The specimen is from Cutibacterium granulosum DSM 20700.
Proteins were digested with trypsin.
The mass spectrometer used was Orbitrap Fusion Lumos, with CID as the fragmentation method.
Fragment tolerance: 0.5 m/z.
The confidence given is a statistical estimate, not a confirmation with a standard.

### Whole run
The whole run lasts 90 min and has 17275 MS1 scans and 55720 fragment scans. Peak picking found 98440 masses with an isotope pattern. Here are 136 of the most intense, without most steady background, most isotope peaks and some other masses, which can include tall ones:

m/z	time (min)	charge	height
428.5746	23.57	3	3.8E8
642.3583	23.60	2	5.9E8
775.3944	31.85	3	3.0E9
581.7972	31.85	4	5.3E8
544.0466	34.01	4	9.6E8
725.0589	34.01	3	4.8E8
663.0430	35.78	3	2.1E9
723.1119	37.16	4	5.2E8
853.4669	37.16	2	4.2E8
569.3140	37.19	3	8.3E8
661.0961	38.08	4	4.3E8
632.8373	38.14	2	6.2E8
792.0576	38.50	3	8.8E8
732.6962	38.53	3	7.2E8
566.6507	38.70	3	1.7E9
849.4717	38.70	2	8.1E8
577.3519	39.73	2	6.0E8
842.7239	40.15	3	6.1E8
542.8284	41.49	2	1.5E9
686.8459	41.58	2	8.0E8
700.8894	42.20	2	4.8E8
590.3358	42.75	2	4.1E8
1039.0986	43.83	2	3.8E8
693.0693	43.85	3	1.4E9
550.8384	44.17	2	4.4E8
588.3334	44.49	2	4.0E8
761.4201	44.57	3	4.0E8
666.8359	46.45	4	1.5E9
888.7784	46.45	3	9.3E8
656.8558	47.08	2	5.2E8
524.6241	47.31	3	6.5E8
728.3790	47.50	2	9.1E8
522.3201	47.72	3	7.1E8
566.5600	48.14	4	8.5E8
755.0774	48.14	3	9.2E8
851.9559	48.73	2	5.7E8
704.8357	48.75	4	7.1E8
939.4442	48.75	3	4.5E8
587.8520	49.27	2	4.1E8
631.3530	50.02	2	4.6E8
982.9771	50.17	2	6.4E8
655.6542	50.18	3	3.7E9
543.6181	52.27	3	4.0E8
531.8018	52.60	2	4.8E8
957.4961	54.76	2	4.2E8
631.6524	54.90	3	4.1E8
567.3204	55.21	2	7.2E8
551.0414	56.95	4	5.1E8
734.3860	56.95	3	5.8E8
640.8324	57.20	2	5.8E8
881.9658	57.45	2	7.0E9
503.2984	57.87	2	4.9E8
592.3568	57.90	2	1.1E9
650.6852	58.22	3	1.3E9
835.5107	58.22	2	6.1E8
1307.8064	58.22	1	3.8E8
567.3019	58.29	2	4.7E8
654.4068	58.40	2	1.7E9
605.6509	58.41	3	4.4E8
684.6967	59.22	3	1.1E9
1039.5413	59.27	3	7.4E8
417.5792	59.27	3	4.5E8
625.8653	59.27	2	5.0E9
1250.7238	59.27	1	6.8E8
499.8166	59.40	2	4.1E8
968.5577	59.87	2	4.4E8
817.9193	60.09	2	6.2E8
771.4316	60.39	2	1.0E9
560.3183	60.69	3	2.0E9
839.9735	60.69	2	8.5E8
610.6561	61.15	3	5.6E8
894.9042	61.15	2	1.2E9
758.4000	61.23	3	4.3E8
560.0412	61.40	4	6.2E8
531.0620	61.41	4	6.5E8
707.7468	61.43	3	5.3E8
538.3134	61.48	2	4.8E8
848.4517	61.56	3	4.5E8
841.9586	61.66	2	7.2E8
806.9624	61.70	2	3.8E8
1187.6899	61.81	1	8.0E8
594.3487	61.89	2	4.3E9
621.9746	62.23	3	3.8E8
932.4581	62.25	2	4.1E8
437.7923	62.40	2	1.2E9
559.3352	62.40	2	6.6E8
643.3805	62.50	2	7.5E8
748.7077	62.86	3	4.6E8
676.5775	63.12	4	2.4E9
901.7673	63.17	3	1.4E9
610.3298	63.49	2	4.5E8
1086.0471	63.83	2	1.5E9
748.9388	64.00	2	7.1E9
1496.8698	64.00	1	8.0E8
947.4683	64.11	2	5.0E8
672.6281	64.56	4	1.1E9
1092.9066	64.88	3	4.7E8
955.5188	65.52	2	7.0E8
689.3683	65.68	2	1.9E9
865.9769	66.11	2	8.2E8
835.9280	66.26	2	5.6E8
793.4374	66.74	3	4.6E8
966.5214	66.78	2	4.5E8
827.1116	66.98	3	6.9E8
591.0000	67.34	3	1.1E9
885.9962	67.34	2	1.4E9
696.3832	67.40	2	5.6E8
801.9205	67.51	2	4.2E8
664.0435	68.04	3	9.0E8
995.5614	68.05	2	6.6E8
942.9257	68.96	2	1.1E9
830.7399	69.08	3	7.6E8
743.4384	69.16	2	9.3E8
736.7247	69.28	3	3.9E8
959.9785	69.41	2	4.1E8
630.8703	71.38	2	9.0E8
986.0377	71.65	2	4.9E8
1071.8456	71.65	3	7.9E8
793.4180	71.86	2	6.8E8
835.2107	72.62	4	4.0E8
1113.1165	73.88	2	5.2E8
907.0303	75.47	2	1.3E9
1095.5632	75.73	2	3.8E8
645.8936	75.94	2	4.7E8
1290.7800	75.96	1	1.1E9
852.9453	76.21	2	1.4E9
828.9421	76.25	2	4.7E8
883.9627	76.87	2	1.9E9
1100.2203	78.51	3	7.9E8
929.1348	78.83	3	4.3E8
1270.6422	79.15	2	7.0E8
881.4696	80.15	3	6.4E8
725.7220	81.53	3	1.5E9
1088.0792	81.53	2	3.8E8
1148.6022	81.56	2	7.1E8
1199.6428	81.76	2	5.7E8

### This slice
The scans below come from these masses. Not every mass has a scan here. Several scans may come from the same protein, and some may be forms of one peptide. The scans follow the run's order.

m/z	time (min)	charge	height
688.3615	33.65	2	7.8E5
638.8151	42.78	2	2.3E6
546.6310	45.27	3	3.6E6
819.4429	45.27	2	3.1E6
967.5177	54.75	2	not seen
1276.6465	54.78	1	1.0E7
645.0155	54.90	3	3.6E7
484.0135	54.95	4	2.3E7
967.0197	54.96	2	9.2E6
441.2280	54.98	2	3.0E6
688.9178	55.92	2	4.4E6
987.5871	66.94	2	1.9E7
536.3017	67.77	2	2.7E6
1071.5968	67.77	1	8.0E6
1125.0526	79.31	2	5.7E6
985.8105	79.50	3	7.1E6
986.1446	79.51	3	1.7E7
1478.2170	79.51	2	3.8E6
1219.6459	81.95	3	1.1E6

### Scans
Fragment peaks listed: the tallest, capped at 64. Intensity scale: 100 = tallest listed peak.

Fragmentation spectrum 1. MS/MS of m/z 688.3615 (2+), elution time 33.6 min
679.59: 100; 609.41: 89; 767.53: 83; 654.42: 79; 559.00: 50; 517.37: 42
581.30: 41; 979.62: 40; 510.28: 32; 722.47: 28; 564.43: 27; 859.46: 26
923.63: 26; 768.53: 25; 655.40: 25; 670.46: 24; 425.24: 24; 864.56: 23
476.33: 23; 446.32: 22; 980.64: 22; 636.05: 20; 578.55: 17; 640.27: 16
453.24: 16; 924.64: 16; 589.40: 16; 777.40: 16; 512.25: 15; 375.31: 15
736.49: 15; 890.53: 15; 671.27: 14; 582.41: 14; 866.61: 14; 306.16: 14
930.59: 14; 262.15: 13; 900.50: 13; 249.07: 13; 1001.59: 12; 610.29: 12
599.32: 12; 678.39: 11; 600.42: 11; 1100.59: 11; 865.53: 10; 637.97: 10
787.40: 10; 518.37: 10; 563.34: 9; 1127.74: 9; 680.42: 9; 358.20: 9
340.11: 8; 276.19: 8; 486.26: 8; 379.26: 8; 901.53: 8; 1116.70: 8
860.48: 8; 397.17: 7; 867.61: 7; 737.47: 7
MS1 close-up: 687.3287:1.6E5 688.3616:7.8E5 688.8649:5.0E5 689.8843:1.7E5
Interpretation: [-17.0265]-QHGFGVIHAAVTR
Confidence: fairly high
Also possible: none
Interpreted peaks: p-H2O++ at 679.59 | b6+ at 609.41 | y7+ at 767.53 | y6+ at 654.42 | y5+ at 517.37 | b5+ at 510.28 | b7+ at 722.47 | y11++ at 564.43 | b8+ at 859.46 | y9+ at 923.63 | y7+ iso1 at 768.53 | y6+ iso1 at 655.40 | a4+ at 425.24 | y4+ at 446.32 | b4+ at 453.24 | y9+ iso1 at 924.64 | y3+ at 375.31 | y8+ at 866.61 | b3+ at 306.16 | b9+ at 930.59 | b2+ at 249.07 | b10+ at 1001.59 | b6+ iso1 at 610.29 | b11+ at 1100.59 | y5+ iso1 at 518.37 | y11+ at 1127.74 | y2+ at 276.19 | b8+ iso1 at 860.48 | y8+ iso1 at 867.61

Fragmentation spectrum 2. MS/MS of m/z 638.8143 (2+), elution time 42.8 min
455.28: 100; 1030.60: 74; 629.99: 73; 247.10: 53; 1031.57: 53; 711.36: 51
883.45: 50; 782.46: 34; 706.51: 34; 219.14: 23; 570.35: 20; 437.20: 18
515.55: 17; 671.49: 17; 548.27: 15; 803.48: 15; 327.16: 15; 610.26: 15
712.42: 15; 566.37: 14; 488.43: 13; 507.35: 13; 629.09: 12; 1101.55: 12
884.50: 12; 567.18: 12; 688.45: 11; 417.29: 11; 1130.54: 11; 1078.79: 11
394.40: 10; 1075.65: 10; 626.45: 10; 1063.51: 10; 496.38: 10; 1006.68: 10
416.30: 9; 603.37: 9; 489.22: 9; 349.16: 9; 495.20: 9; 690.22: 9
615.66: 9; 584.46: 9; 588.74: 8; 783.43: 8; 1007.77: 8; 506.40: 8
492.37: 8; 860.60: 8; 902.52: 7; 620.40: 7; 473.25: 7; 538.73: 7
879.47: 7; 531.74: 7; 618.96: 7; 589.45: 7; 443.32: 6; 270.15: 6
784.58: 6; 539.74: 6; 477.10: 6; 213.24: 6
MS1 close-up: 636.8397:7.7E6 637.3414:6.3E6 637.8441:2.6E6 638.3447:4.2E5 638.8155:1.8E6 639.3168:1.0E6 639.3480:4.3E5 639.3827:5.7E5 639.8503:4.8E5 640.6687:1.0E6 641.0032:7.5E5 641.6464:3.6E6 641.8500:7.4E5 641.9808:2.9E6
Interpretation: FVFTATDGGYAK
Confidence: high
Also possible: none
Interpreted peaks: y10+ at 1030.60 | p-H2O++ at 629.99 | b2+ at 247.10 | y10+ iso1 at 1031.57 | y7+ at 711.36 | y9+ at 883.45 | y8+ at 782.46 | a2+ at 219.14 | b5-H2O+ at 548.27 | y6+ at 610.26 | y7+ iso1 at 712.42 | b5+ at 566.37 | y9+ iso1 at 884.50 | b11+ at 1130.54 | b3+ at 394.40 | y5+ or b4+ at 495.20 | y8+ iso1 at 783.43 | b9-NH3+ at 879.47

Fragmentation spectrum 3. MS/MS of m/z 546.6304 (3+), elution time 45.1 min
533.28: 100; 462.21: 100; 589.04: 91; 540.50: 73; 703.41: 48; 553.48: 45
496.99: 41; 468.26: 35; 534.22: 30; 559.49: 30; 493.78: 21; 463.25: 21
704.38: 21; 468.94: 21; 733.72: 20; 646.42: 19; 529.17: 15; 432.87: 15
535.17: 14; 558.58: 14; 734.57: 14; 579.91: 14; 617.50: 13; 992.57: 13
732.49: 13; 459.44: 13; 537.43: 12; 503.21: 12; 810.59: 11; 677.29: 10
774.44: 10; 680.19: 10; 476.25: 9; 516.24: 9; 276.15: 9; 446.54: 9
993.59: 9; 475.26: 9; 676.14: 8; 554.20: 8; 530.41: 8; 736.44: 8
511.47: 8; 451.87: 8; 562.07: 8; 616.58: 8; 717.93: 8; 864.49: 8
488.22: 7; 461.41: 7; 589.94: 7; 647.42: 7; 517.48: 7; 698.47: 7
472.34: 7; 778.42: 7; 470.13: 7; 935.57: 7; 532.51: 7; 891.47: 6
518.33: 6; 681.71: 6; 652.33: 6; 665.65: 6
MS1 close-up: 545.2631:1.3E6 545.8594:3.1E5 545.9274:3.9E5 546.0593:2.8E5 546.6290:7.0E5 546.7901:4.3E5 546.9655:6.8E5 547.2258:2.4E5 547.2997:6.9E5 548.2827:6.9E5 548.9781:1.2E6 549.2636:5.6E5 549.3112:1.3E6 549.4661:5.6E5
Interpretation: ALAHLTEQAGLAWTR
Confidence: high
Also possible: none
Interpreted peaks: y4+ at 533.28 | y3+ at 462.21 | b12++ at 589.04 | p-H2O+++ at 540.50 | y6+ at 703.41 | b11++ at 553.48 | b10++ at 496.99 | b9++ at 468.26 | y4+ iso1 at 534.22 | y3+ iso1 at 463.25 | y6+ iso1 at 704.38 | y5+ at 646.42 | b8++ at 432.87 | b12-H2O++ at 579.91 | b10+ at 992.57 | b14++ at 732.49 | b9-H2O++ at 459.44 | y7+ at 774.44 | y9++ or y4-NH3+ at 516.24 | y2+ at 276.15 | b10+ iso1 at 993.59 | b7+ at 736.44 | y8++ at 451.87 | b8+ at 864.49 | y5+ iso1 at 647.42 | b9+ at 935.57

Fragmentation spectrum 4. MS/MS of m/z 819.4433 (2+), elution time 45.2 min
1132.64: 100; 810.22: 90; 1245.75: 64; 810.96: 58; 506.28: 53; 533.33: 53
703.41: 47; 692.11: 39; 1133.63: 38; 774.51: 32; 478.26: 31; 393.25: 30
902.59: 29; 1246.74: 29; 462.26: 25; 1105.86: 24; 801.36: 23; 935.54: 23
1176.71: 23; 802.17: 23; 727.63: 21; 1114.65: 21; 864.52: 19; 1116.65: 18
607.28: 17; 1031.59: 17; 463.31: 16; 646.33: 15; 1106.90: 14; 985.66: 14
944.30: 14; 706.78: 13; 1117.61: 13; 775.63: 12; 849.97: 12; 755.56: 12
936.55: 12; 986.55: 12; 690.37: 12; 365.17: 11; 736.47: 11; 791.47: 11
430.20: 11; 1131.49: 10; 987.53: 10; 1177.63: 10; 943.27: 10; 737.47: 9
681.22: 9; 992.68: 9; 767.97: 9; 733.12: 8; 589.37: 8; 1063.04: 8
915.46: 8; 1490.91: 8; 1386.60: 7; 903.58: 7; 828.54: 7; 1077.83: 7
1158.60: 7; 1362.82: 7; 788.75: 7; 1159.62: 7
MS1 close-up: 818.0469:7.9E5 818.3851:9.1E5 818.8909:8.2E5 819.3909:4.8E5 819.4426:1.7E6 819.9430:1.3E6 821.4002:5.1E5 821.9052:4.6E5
Same neutral mass as scan 3, at another charge and at about the same time. Shared peaks include that scan's b8+, b9+, b10+, y3+, y4+, y5+, y6+ and y7+.
Interpretation: ALAHLTEQAGLAWTR
Confidence: high
Also possible: none
Interpreted peaks: y10+ at 1132.64 | p-H2O++ at 810.22 | y11+ at 1245.75 | b5+ at 506.28 | y4+ at 533.33 | y6+ at 703.41 | y12++ at 692.11 | y10+ iso1 at 1133.63 | y7+ at 774.51 | b4+ at 393.25 | y8+ at 902.59 | y11+ iso1 at 1246.74 | y3+ at 462.26 | b9+ at 935.54 | b12+ at 1176.71 | y13++ at 727.63 | y10-H2O+ at 1114.65 | b8+ at 864.52 | b6+ at 607.28 | y9+ at 1031.59 | y5+ at 646.33 | y7+ iso1 at 775.63 | b9+ iso1 at 936.55 | b7+ at 736.47 | b12+ iso1 at 1177.63 | b10+ at 992.68 | b6-H2O+ at 589.37 | y8+ iso1 at 903.58 | b12-H2O+ at 1158.60 | b13+ at 1362.82

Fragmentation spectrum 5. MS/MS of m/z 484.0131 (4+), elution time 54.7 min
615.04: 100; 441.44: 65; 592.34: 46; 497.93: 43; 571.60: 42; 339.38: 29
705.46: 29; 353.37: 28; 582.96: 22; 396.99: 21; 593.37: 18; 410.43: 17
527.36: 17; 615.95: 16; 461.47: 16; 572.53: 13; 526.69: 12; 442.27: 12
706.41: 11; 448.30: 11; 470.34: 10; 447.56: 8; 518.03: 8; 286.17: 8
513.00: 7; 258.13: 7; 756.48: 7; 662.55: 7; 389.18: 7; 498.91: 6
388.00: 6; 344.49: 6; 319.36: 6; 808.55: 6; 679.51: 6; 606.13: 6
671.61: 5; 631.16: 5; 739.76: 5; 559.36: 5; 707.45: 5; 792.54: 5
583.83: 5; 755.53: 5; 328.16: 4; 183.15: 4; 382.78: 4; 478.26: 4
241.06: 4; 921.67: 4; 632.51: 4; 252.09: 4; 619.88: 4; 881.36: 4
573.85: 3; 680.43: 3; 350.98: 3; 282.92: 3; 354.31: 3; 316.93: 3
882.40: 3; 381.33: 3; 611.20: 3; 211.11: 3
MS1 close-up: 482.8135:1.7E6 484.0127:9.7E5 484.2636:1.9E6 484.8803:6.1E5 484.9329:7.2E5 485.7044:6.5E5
Interpretation: GGHVAGLLSFLPEEHITR
Confidence: high
Also possible: none
Interpreted peaks: y10++ at 615.04 | y7++ at 441.44 | b7+ at 592.34 | y8++ at 497.93 | y9++ at 571.60 | b8+ at 705.46 | b8++ at 353.37 | b9++ at 396.99 | b7+ iso1 at 593.37 | y10+++ at 410.43 | b10-H2O++ at 461.47 | b8+ iso1 at 706.41 | y11+++ at 448.30 | b10++ at 470.34 | b11-H2O++ at 518.03 | y13++ at 756.48 | y3+ at 389.18 | y11++ at 671.61 | b9+ at 792.54 | b3+ at 252.09 | y7+ at 881.36

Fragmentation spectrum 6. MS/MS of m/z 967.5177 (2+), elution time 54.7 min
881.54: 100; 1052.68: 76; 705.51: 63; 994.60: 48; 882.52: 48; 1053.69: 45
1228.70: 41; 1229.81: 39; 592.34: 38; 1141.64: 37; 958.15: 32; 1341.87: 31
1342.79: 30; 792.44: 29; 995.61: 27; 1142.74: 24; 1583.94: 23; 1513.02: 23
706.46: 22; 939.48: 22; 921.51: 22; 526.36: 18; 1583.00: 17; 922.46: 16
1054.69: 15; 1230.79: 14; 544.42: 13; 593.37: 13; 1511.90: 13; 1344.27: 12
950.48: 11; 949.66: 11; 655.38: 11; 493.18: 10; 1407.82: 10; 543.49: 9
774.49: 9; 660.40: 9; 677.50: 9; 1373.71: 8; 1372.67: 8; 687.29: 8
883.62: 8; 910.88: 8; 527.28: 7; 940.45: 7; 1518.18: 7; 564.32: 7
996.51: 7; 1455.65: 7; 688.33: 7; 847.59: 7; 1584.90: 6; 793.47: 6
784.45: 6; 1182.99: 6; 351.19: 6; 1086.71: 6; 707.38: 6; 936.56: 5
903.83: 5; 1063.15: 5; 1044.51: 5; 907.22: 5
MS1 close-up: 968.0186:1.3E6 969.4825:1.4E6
Interpretation: GGHVAGLLSFLPEEHITR at M+1
Confidence: high
Also possible: none
Interpreted peaks: y7+ at 881.54 | b11+ at 1052.68 | b8+ at 705.51 | y8+ at 994.60 | y7+ iso1 at 882.52 | b11+ iso1 at 1053.69 | y10+ at 1228.70 | y10+ iso1 at 1229.81 | b7+ at 592.34 | y9+ at 1141.64 | p-H2O++ at 958.15 | y11+ at 1341.87 | y11+ iso1 at 1342.79 | b9+ at 792.44 | y8+ iso1 at 995.61 | y9+ iso1 at 1142.74 | b8+ iso1 at 706.46 | b10+ at 939.48 | b10-H2O+ at 921.51 | y4+ at 526.36 | y14+ at 1583.00 | b10-H2O+ iso1 at 922.46 | b7+ iso1 at 593.37 | y13+ at 1511.90 | y5+ at 655.38 | b14+ at 1407.82 | b9-H2O+ at 774.49 | a8+ at 677.50 | y4+ iso1 at 527.28 | b10+ iso1 at 940.45 | a7+ at 564.32 | b9+ iso1 at 793.47 | y6+ at 784.45 | b4+ at 351.19

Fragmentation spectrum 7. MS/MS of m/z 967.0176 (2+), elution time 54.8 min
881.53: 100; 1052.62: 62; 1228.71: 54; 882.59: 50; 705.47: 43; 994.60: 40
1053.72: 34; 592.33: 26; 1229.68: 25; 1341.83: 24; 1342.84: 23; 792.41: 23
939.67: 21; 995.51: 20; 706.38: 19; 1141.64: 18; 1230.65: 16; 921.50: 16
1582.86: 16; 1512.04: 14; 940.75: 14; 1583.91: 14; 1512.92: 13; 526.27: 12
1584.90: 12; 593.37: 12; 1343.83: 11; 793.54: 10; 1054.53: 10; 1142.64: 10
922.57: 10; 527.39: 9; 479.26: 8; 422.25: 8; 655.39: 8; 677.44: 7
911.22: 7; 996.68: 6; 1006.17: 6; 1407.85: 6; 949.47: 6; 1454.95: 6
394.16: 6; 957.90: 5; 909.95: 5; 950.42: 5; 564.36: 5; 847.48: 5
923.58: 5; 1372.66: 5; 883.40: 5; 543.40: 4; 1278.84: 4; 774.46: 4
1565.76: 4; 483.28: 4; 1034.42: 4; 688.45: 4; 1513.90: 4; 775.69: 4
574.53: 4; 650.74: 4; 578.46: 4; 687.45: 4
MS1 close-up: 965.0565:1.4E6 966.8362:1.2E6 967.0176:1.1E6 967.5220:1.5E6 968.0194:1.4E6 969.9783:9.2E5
The same neutral mass as scan 5, at another charge and at about the same time. The peaks in common include that scan's b7+, b8+, b9+ and y7+.
Interpretation: GGHVAGLLSFLPEEHITR
Confidence: high
Also possible: none
Interpreted peaks: y7+ at 881.53 | b11+ at 1052.62 | y10+ at 1228.71 | y7+ iso1 at 882.59 | b8+ at 705.47 | y8+ at 994.60 | b11+ iso1 at 1053.72 | b7+ at 592.33 | y10+ iso1 at 1229.68 | y11+ at 1341.83 | y11+ iso1 at 1342.84 | b9+ at 792.41 | b10+ at 939.67 | y8+ iso1 at 995.51 | b8+ iso1 at 706.38 | y9+ at 1141.64 | b10-H2O+ at 921.50 | y14+ at 1582.86 | y13+ at 1512.04 | b10+ iso1 at 940.75 | y14+ iso1 at 1583.91 | y13+ iso1 at 1512.92 | y4+ at 526.27 | b7+ iso1 at 593.37 | b9+ iso1 at 793.54 | y9+ iso1 at 1142.64 | b10-H2O+ iso1 at 922.57 | b6+ at 479.26 | b5+ at 422.25 | y5+ at 655.39 | a8+ at 677.44 | b14+ at 1407.85 | y12+ at 1454.95 | a5+ at 394.16 | a7+ at 564.36 | b13+ at 1278.84 | b9-H2O+ at 774.46 | y14-NH3+ at 1565.76 | b8-NH3+ at 688.45 | b7-H2O+ at 574.53 | b8-H2O+ at 687.45

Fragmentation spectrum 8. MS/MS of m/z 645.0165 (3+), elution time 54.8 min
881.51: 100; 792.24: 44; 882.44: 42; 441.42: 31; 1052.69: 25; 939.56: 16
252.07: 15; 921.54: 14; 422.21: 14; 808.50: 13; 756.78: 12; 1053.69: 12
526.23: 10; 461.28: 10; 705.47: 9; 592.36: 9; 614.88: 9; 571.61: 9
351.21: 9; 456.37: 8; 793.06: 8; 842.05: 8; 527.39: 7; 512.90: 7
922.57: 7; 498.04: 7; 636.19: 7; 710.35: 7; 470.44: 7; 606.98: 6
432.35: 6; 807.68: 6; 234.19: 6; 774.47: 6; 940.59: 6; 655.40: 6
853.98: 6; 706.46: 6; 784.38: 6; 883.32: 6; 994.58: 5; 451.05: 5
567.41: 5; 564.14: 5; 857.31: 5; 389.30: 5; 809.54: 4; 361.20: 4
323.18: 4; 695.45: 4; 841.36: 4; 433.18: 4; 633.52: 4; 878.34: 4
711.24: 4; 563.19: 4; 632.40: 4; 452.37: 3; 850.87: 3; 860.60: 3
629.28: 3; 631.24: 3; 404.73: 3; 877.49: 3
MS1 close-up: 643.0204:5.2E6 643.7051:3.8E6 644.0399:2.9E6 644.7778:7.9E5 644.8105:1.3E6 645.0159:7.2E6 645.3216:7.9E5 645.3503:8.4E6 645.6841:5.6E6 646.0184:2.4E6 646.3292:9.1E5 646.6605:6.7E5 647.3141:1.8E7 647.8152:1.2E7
The same neutral mass as scan 5, at another charge and at about the same time. The peaks in common include scan 5's b8+, b10++, y3+, y7+, y7++, y9++, y10++ and y13++.
Interpretation: GGHVAGLLSFLPEEHITR
Confidence: high
Also possible: none
Interpreted peaks: y7+ at 881.51 | y14++ at 792.24 | y7+ iso1 at 882.44 | y7++ at 441.42 | b11+ at 1052.69 | b10+ at 939.56 | b3+ at 252.07 | b10-H2O+ at 921.54 | b5+ at 422.21 | y13++ at 756.78 | b11+ iso1 at 1053.69 | y4+ at 526.23 | b6-H2O+ or b10-H2O++ at 461.28 | b8+ at 705.47 | b7+ at 592.36 | y10++ at 614.88 | y9++ at 571.61 | b4+ at 351.21 | b10-H2O+ iso1 at 922.57 | b10++ at 470.44 | b3-H2O+ at 234.19 | b9-H2O+ at 774.47 | b10+ iso1 at 940.59 | y5+ at 655.40 | y6+ at 784.38 | y8+ at 994.58 | y3+ at 389.30

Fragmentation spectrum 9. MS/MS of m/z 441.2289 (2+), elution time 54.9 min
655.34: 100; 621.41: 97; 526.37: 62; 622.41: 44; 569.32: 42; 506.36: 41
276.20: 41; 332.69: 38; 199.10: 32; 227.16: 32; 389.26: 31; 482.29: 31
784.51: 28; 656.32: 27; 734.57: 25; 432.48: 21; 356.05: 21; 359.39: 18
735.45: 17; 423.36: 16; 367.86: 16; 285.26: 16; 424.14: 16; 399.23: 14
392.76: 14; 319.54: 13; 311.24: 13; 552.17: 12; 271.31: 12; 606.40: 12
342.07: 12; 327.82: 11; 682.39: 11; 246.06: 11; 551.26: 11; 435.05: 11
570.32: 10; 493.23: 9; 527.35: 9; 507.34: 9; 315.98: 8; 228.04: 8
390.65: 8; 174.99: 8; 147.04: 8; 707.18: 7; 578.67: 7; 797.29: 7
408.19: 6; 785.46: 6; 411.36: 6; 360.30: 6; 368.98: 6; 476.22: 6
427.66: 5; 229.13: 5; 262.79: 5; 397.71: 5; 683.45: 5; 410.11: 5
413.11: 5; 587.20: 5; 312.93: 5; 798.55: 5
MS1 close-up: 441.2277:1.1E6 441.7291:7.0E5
Relative to scan 7, the neutral mass is about 1051.58 Da lighter. The two peak together, so the shorter may have broken off the longer in the ion source. Shared peaks include that scan's y4+ and y5+. Moved by the same mass: scan 7's b13+ to 227.16 (b2+ here), b14+ to 356.05 (b3+ here).
Interpretation: PEEHITR
Confidence: high
Also possible: none
Interpreted peaks: y5+ at 655.34 | y4+ at 526.37 | y2+ at 276.20 | a2+ at 199.10 | b2+ at 227.16 | y3+ at 389.26 | y6+ at 784.51 | y5+ iso1 at 656.32 | p-H2O++ at 432.48 | b3+ at 356.05 | y6++ at 392.76 | b5+ at 606.40 | b4+ at 493.23 | y4+ iso1 at 527.35 | y6+ iso1 at 785.46 | b4-NH3+ at 476.22

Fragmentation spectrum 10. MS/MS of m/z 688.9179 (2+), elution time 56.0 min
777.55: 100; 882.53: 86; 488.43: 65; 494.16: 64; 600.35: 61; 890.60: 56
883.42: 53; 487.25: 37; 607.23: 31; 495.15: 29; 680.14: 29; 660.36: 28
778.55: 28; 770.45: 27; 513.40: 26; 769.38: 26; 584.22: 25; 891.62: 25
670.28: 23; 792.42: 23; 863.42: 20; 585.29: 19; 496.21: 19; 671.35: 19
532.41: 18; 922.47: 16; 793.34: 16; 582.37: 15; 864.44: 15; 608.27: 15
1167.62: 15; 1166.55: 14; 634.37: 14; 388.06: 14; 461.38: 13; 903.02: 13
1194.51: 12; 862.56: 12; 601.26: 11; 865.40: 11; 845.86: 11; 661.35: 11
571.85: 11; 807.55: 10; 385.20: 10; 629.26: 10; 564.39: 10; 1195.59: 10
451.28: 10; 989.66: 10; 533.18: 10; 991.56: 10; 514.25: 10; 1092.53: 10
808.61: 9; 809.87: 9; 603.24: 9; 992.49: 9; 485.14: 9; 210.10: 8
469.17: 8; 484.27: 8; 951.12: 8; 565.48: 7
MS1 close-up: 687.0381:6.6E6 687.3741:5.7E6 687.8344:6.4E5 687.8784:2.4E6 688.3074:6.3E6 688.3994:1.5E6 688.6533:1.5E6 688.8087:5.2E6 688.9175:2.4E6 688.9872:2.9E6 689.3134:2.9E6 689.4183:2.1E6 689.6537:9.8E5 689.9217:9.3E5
Interpretation: STQAVLPPVLVPR
Confidence: fairly high
Also possible: none
Interpreted peaks: y7+ at 777.55 | b6+ at 600.35 | y8+ at 890.60 | b5+ at 487.25 | p-H2O++ at 680.14 | y7+ iso1 at 778.55 | y8+ iso1 at 891.62 | b6-H2O+ at 582.37 | b4+ at 388.06 | b6+ iso1 at 601.26 | y9+ at 989.66 | b5-H2O+ at 469.17 | y4+ at 484.27

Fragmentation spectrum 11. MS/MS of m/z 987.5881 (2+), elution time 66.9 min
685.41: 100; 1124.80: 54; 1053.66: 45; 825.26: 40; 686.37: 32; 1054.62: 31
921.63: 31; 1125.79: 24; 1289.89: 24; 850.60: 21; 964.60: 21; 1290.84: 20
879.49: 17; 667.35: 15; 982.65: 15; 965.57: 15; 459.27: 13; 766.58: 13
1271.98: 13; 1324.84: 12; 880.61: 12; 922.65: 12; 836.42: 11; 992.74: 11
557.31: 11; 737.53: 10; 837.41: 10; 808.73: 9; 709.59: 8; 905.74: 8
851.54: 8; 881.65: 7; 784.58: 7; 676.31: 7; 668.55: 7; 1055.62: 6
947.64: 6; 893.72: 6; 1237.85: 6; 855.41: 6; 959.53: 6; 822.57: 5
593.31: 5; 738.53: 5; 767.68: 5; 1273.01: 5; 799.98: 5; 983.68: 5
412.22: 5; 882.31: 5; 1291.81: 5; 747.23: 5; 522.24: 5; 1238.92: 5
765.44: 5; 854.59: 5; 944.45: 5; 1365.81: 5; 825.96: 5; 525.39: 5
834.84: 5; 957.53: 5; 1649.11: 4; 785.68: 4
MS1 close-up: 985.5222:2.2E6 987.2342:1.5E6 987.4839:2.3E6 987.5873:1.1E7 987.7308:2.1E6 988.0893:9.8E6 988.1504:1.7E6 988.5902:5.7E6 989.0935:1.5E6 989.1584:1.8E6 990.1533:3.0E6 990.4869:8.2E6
Interpretation: VLLPVSQLAAPTVPEGLAAK
Confidence: high
Also possible: none
Interpreted peaks: y7+ at 685.41 | y12+ at 1124.80 | y11+ at 1053.66 | y17++ at 825.26 | y7+ iso1 at 686.37 | y11+ iso1 at 1054.62 | b9+ at 921.63 | y12+ iso1 at 1125.79 | b13+ at 1289.89 | b8+ at 850.60 | y10-H2O+ at 964.60 | b13+ iso1 at 1290.84 | y7-H2O+ at 667.35 | y10+ at 982.65 | y5+ at 459.27 | y8-H2O+ at 766.58 | b13-H2O+ at 1271.98 | b9+ iso1 at 922.65 | b10+ at 992.74 | b7+ at 737.53 | a7+ at 709.59 | b8+ iso1 at 851.54 | y8+ at 784.58 | a9+ at 893.72 | y13+ at 1237.85 | a8+ at 822.57 | b7+ iso1 at 738.53 | y8-H2O+ iso1 at 767.68 | b13-H2O+ iso1 at 1273.01 | y10+ iso1 at 983.68 | y13+ iso1 at 1238.92 | y14+ at 1365.81 | y17+ at 1649.11 | y8+ iso1 at 785.68

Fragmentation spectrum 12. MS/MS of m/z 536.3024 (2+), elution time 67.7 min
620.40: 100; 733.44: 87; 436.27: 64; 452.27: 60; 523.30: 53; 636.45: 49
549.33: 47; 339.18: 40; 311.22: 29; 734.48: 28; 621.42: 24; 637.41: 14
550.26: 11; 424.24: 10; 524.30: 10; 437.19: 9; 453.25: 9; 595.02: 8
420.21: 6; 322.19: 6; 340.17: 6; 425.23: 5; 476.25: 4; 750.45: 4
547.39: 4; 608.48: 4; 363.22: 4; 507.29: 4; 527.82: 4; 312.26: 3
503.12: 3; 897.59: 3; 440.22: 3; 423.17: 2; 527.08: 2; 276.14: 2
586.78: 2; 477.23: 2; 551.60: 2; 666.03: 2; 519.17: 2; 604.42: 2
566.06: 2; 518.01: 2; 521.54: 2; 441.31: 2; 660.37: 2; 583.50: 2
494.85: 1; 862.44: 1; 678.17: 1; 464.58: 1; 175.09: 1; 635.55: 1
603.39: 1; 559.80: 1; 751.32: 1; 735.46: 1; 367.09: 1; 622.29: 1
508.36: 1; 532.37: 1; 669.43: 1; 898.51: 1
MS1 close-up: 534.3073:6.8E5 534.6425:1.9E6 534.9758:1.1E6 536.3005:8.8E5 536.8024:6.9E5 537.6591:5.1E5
Interpretation: [-17.0265]-QAGVIAINFR
Confidence: high
Also possible: none
Interpreted peaks: y5+ at 620.40 | y6+ at 733.44 | y3+ at 436.27 | b5+ at 452.27 | b6+ at 523.30 | b7+ at 636.45 | y4+ at 549.33 | b4+ at 339.18 | a4+ at 311.22 | y6+ iso1 at 734.48 | y5+ iso1 at 621.42 | b7+ iso1 at 637.41 | y4+ iso1 at 550.26 | a5+ at 424.24 | b6+ iso1 at 524.30 | y3+ iso1 at 437.19 | b5+ iso1 at 453.25 | b8+ at 750.45 | a7+ at 608.48 | b9+ at 897.59 | b8+ iso1 at 751.32 | b9+ iso1 at 898.51

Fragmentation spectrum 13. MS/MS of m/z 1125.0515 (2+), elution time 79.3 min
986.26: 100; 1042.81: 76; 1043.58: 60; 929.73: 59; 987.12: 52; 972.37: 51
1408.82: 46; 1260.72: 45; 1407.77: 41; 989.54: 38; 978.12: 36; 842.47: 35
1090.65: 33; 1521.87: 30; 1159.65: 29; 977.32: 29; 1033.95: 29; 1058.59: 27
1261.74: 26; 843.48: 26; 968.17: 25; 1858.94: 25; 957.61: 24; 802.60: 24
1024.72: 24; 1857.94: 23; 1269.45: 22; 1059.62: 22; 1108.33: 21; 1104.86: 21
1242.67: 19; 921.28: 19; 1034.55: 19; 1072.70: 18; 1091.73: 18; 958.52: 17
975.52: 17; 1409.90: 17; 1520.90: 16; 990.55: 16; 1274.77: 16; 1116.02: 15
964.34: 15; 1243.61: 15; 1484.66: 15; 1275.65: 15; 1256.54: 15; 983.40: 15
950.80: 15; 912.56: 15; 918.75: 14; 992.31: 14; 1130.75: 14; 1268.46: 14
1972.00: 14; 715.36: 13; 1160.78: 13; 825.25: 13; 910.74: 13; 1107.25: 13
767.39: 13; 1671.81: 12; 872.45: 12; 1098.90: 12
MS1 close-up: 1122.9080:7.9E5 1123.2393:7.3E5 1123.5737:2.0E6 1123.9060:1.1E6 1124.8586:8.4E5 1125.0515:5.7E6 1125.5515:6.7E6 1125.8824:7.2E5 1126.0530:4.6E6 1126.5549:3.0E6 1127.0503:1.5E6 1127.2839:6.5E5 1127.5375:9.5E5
Interpretation: ADDEVAQLFTTTNHQWILF
Confidence: high
Also possible: none
Interpreted peaks: b17++ at 986.26 | b18++ at 1042.81 | b16++ at 929.73 | y10+ at 1260.72 | y11+ at 1407.77 | b9+ at 989.54 | b8+ at 842.47 | b10+ at 1090.65 | y9+ at 1159.65 | y8+ at 1058.59 | y10+ iso1 at 1261.74 | y6+ at 843.48 | b16+ iso1 at 1858.94 | y7+ at 957.61 | b16+ at 1857.94 | y8+ iso1 at 1059.62 | y10-H2O+ at 1242.67 | b10+ iso1 at 1091.73 | y7+ iso1 at 958.52 | y12+ at 1520.90 | b9+ iso1 at 990.55 | p-H2O++ at 1116.02 | y10-H2O+ iso1 at 1243.61 | y9+ iso1 at 1160.78 | b15+ at 1671.81

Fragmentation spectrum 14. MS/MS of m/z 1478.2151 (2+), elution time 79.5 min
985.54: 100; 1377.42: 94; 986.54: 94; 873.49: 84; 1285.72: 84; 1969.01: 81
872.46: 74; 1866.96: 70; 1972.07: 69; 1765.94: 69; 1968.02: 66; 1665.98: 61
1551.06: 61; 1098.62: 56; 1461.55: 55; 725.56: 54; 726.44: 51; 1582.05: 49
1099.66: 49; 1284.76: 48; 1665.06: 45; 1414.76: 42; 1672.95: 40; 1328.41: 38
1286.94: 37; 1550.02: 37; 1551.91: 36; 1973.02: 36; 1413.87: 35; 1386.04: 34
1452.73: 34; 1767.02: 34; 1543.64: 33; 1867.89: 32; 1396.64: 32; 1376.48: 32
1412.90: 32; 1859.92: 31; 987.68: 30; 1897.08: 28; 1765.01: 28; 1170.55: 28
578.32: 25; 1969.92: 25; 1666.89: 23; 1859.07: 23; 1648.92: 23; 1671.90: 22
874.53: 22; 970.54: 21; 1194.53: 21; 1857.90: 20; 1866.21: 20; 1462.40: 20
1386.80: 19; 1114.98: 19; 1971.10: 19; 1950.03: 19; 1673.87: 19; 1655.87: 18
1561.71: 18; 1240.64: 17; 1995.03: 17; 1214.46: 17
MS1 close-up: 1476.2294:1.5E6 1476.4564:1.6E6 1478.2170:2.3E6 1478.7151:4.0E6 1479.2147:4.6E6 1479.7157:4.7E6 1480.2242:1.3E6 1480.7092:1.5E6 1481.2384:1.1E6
Against scan 13, the neutral mass is about 706.33 Da heavier. Shared peaks include scan 13's b15+ and b16+. Shifted by that mass: that scan's y8+ to 1765.01 (y14+ here).
Interpretation: ADDEVAQLFTTTNHQWILFFTNMGR
Confidence: fairly high
Also possible: none
Interpreted peaks: y8+ at 985.54 | y7+ at 872.46 | y9+ at 1098.62 | y6+ at 725.56 | y9+ iso1 at 1099.66 | y10+ at 1284.76 | y11+ iso1 at 1413.87 | b14+ at 1543.64 | y11+ at 1412.90 | y14+ at 1765.01 | y5+ at 578.32 | b16+ iso1 at 1859.07 | b15+ at 1671.90 | b16+ at 1857.90 | y16-NH3+ at 1950.03

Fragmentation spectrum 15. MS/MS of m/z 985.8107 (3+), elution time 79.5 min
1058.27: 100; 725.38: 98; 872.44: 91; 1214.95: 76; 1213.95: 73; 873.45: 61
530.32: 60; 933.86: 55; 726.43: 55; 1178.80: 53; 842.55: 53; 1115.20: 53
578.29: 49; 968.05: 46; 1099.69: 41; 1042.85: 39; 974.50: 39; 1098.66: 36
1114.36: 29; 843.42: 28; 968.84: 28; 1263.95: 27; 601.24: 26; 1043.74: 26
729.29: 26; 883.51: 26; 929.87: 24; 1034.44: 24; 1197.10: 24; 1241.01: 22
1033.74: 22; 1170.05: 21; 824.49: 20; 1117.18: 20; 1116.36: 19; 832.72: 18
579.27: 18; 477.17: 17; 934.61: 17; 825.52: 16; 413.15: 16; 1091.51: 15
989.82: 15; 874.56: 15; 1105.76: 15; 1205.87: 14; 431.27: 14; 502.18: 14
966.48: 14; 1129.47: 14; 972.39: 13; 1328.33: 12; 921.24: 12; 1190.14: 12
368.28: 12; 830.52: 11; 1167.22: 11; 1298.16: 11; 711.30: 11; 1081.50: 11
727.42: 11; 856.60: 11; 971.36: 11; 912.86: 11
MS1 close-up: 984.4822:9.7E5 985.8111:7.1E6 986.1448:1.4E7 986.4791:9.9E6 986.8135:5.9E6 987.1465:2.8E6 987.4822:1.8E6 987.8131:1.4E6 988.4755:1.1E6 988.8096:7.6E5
Same neutral mass as scan 14, at another charge and at about the same time. Shared peaks include that scan's y5+, y6+, y7+ and y9+.
Interpretation: ADDEVAQLFTTTNHQWILFFTNMGR
Confidence: high
Also possible: none
Interpreted peaks: y6+ at 725.38 | y7+ at 872.44 | y20++ at 1213.95 | y7+ iso1 at 873.45 | b5+ at 530.32 | y15++ at 933.86 | y6+ iso1 at 726.43 | b8+ or y21+++ at 842.55 | y5+ at 578.29 | b18++ at 1042.85 | y9+ at 1098.66 | y18++ at 1114.36 | b6+ at 601.24 | b7+ at 729.29 | b18-H2O++ at 1033.74 | y13++ at 832.72 | y5+ iso1 at 579.27 | y4+ at 477.17 | b4-H2O+ at 413.15 | b4+ at 431.27 | b7-H2O+ at 711.30

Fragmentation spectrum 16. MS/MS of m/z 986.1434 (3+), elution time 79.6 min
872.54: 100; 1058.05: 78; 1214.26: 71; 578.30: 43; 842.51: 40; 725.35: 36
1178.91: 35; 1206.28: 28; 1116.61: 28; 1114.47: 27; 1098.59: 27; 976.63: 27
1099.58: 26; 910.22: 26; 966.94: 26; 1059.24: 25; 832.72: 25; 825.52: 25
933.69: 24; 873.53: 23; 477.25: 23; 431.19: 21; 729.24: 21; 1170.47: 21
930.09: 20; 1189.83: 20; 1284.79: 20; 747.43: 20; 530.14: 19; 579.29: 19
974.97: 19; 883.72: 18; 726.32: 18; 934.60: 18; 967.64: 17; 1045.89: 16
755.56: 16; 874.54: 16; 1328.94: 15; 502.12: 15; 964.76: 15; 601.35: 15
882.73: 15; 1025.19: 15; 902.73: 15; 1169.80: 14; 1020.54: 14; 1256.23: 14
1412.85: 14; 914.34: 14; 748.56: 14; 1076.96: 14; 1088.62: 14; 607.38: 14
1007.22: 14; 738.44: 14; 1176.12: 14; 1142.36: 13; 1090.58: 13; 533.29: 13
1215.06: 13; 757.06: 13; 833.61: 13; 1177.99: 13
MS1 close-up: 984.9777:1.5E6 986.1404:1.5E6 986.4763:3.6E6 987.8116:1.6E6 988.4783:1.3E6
Against scan 14, the neutral mass is about 0.99 Da heavier. Shared peaks include that scan's y5+, y6+, y7+, y9+, y10+ and y11+.
Interpretation: ADDEVAQLFTTTN[+0.9840]HQWILFFTNMGR
Confidence: medium
Also possible: ADDEVAQLFTTTNHQ[+0.9840]WILFFTNMGR - very low
Positional isomers that this scan does not fully resolve.
Interpreted peaks, taking the likeliest candidate: y7+ at 872.54 | y17++ at 1058.05 | y20++ at 1214.26 | y5+ at 578.30 | b8+ at 842.51 | y6+ at 725.35 | y19++ at 1178.91 | b19++ at 1116.61 | y9+ at 1098.59 | y7+ iso1 at 873.53 | y4+ at 477.25 | b4+ at 431.19 | b7+ at 729.24 | b16++ at 930.09 | y10+ at 1284.79 | b5+ at 530.14 | y5+ iso1 at 579.29 | y14++ at 883.72 | y6+ iso1 at 726.32 | b6+ at 601.35 | y11+ at 1412.85 | b10+ at 1090.58

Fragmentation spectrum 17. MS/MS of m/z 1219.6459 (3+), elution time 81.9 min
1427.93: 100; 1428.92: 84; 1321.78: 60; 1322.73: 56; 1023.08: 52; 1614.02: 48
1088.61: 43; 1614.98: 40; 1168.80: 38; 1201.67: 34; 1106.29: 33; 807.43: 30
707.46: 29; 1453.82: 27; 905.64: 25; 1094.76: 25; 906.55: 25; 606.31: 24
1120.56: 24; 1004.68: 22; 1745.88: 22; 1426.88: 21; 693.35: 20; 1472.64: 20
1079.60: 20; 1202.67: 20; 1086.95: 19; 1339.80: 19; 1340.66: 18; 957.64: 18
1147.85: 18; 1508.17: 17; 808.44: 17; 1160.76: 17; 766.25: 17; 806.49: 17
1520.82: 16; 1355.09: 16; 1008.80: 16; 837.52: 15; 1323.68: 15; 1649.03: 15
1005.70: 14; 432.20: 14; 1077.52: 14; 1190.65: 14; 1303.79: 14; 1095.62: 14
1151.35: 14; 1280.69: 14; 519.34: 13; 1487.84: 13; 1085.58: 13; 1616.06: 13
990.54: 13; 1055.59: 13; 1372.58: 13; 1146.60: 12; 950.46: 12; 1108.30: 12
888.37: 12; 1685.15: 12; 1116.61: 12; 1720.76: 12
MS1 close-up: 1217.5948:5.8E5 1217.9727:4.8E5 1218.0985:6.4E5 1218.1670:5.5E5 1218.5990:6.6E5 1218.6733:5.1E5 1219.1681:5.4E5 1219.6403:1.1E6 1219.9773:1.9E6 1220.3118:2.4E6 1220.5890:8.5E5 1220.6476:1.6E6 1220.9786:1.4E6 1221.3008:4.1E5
Interpretation: VDAYTSEALEELPEVVVQAWPALAAVVVTSSSVAR
Confidence: high
Also possible: none
Interpreted peaks: y15+ at 1427.93 | y15+ iso1 at 1428.92 | b12+ at 1321.78 | b12+ iso1 at 1322.73 | y16+ at 1614.02 | y16+ iso1 at 1614.98 | y23++ at 1168.80 | y16++ at 807.43 | y7+ at 707.46 | y9+ at 905.64 | y6+ at 606.31 | y22++ at 1120.56 | y10+ at 1004.68 | b16+ at 1745.88 | b10+ at 1079.60 | y8+ at 806.49 | b8+ at 837.52 | y10+ iso1 at 1005.70 | b11-H2O+ or b22-H2O++ at 1190.65 | b12-H2O+ at 1303.79 | y5+ at 519.34 | y21++ at 1055.59 | y12+ at 1146.60 | b9+ at 950.46 | y17+ at 1685.15

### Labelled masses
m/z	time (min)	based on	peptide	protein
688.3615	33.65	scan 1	[-17.0265]-QHGFGVIHAAVTR	Uroporphyrinogen-III synthase (A0A9X5LV58)
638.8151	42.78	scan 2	FVFTATDGGYAK	gyrA
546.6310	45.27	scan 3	ALAHLTEQAGLAWTR	Uroporphyrinogen-III synthase (A0A9X5LV58)
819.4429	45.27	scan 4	ALAHLTEQAGLAWTR	Uroporphyrinogen-III synthase (A0A9X5LV58)
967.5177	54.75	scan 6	GGHVAGLLSFLPEEHITR at M+1	gyrA
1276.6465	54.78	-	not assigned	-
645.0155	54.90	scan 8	GGHVAGLLSFLPEEHITR	gyrA
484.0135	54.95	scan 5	GGHVAGLLSFLPEEHITR	gyrA
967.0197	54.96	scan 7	GGHVAGLLSFLPEEHITR	gyrA
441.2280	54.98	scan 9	PEEHITR	gyrA
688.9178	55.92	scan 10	STQAVLPPVLVPR	Uroporphyrinogen-III synthase (A0A9X5LV58)
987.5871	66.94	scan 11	VLLPVSQLAAPTVPEGLAAK	Uroporphyrinogen-III synthase (A0A9X5LV58)
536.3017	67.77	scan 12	[-17.0265]-QAGVIAINFR	gyrA
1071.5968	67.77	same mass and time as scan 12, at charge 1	[-17.0265]-QAGVIAINFR	gyrA
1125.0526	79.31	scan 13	ADDEVAQLFTTTNHQWILF	gyrA
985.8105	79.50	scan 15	ADDEVAQLFTTTNHQWILFFTNMGR	gyrA
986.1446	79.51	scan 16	ADDEVAQLFTTTN[+0.9840]HQWILFFTNMGR (site uncertain)	gyrA
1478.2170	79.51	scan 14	ADDEVAQLFTTTNHQWILFFTNMGR	gyrA
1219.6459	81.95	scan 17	VDAYTSEALEELPEVVVQAWPALAAVVVTSSSVAR	Uroporphyrinogen-III synthase (A0A9X5LV58)

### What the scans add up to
- Scans 1, 3, 4, 10, 11 and 17: 5 peptides of Uroporphyrinogen-III synthase (L860_00425, A0A9X5LV58). These scans cover residues 2-14, 27-39, 127-146 and 153-202 of its 245 residues.
- Scans 2, 5, 6, 7, 8, 9, 12, 13, 14, 15 and 16: 6 peptides of DNA gyrase subunit A (gyrA, A0A9X5LUB8). These scans cover residues 562-586, 604-621, 656-665 and 739-750 of its 899 residues.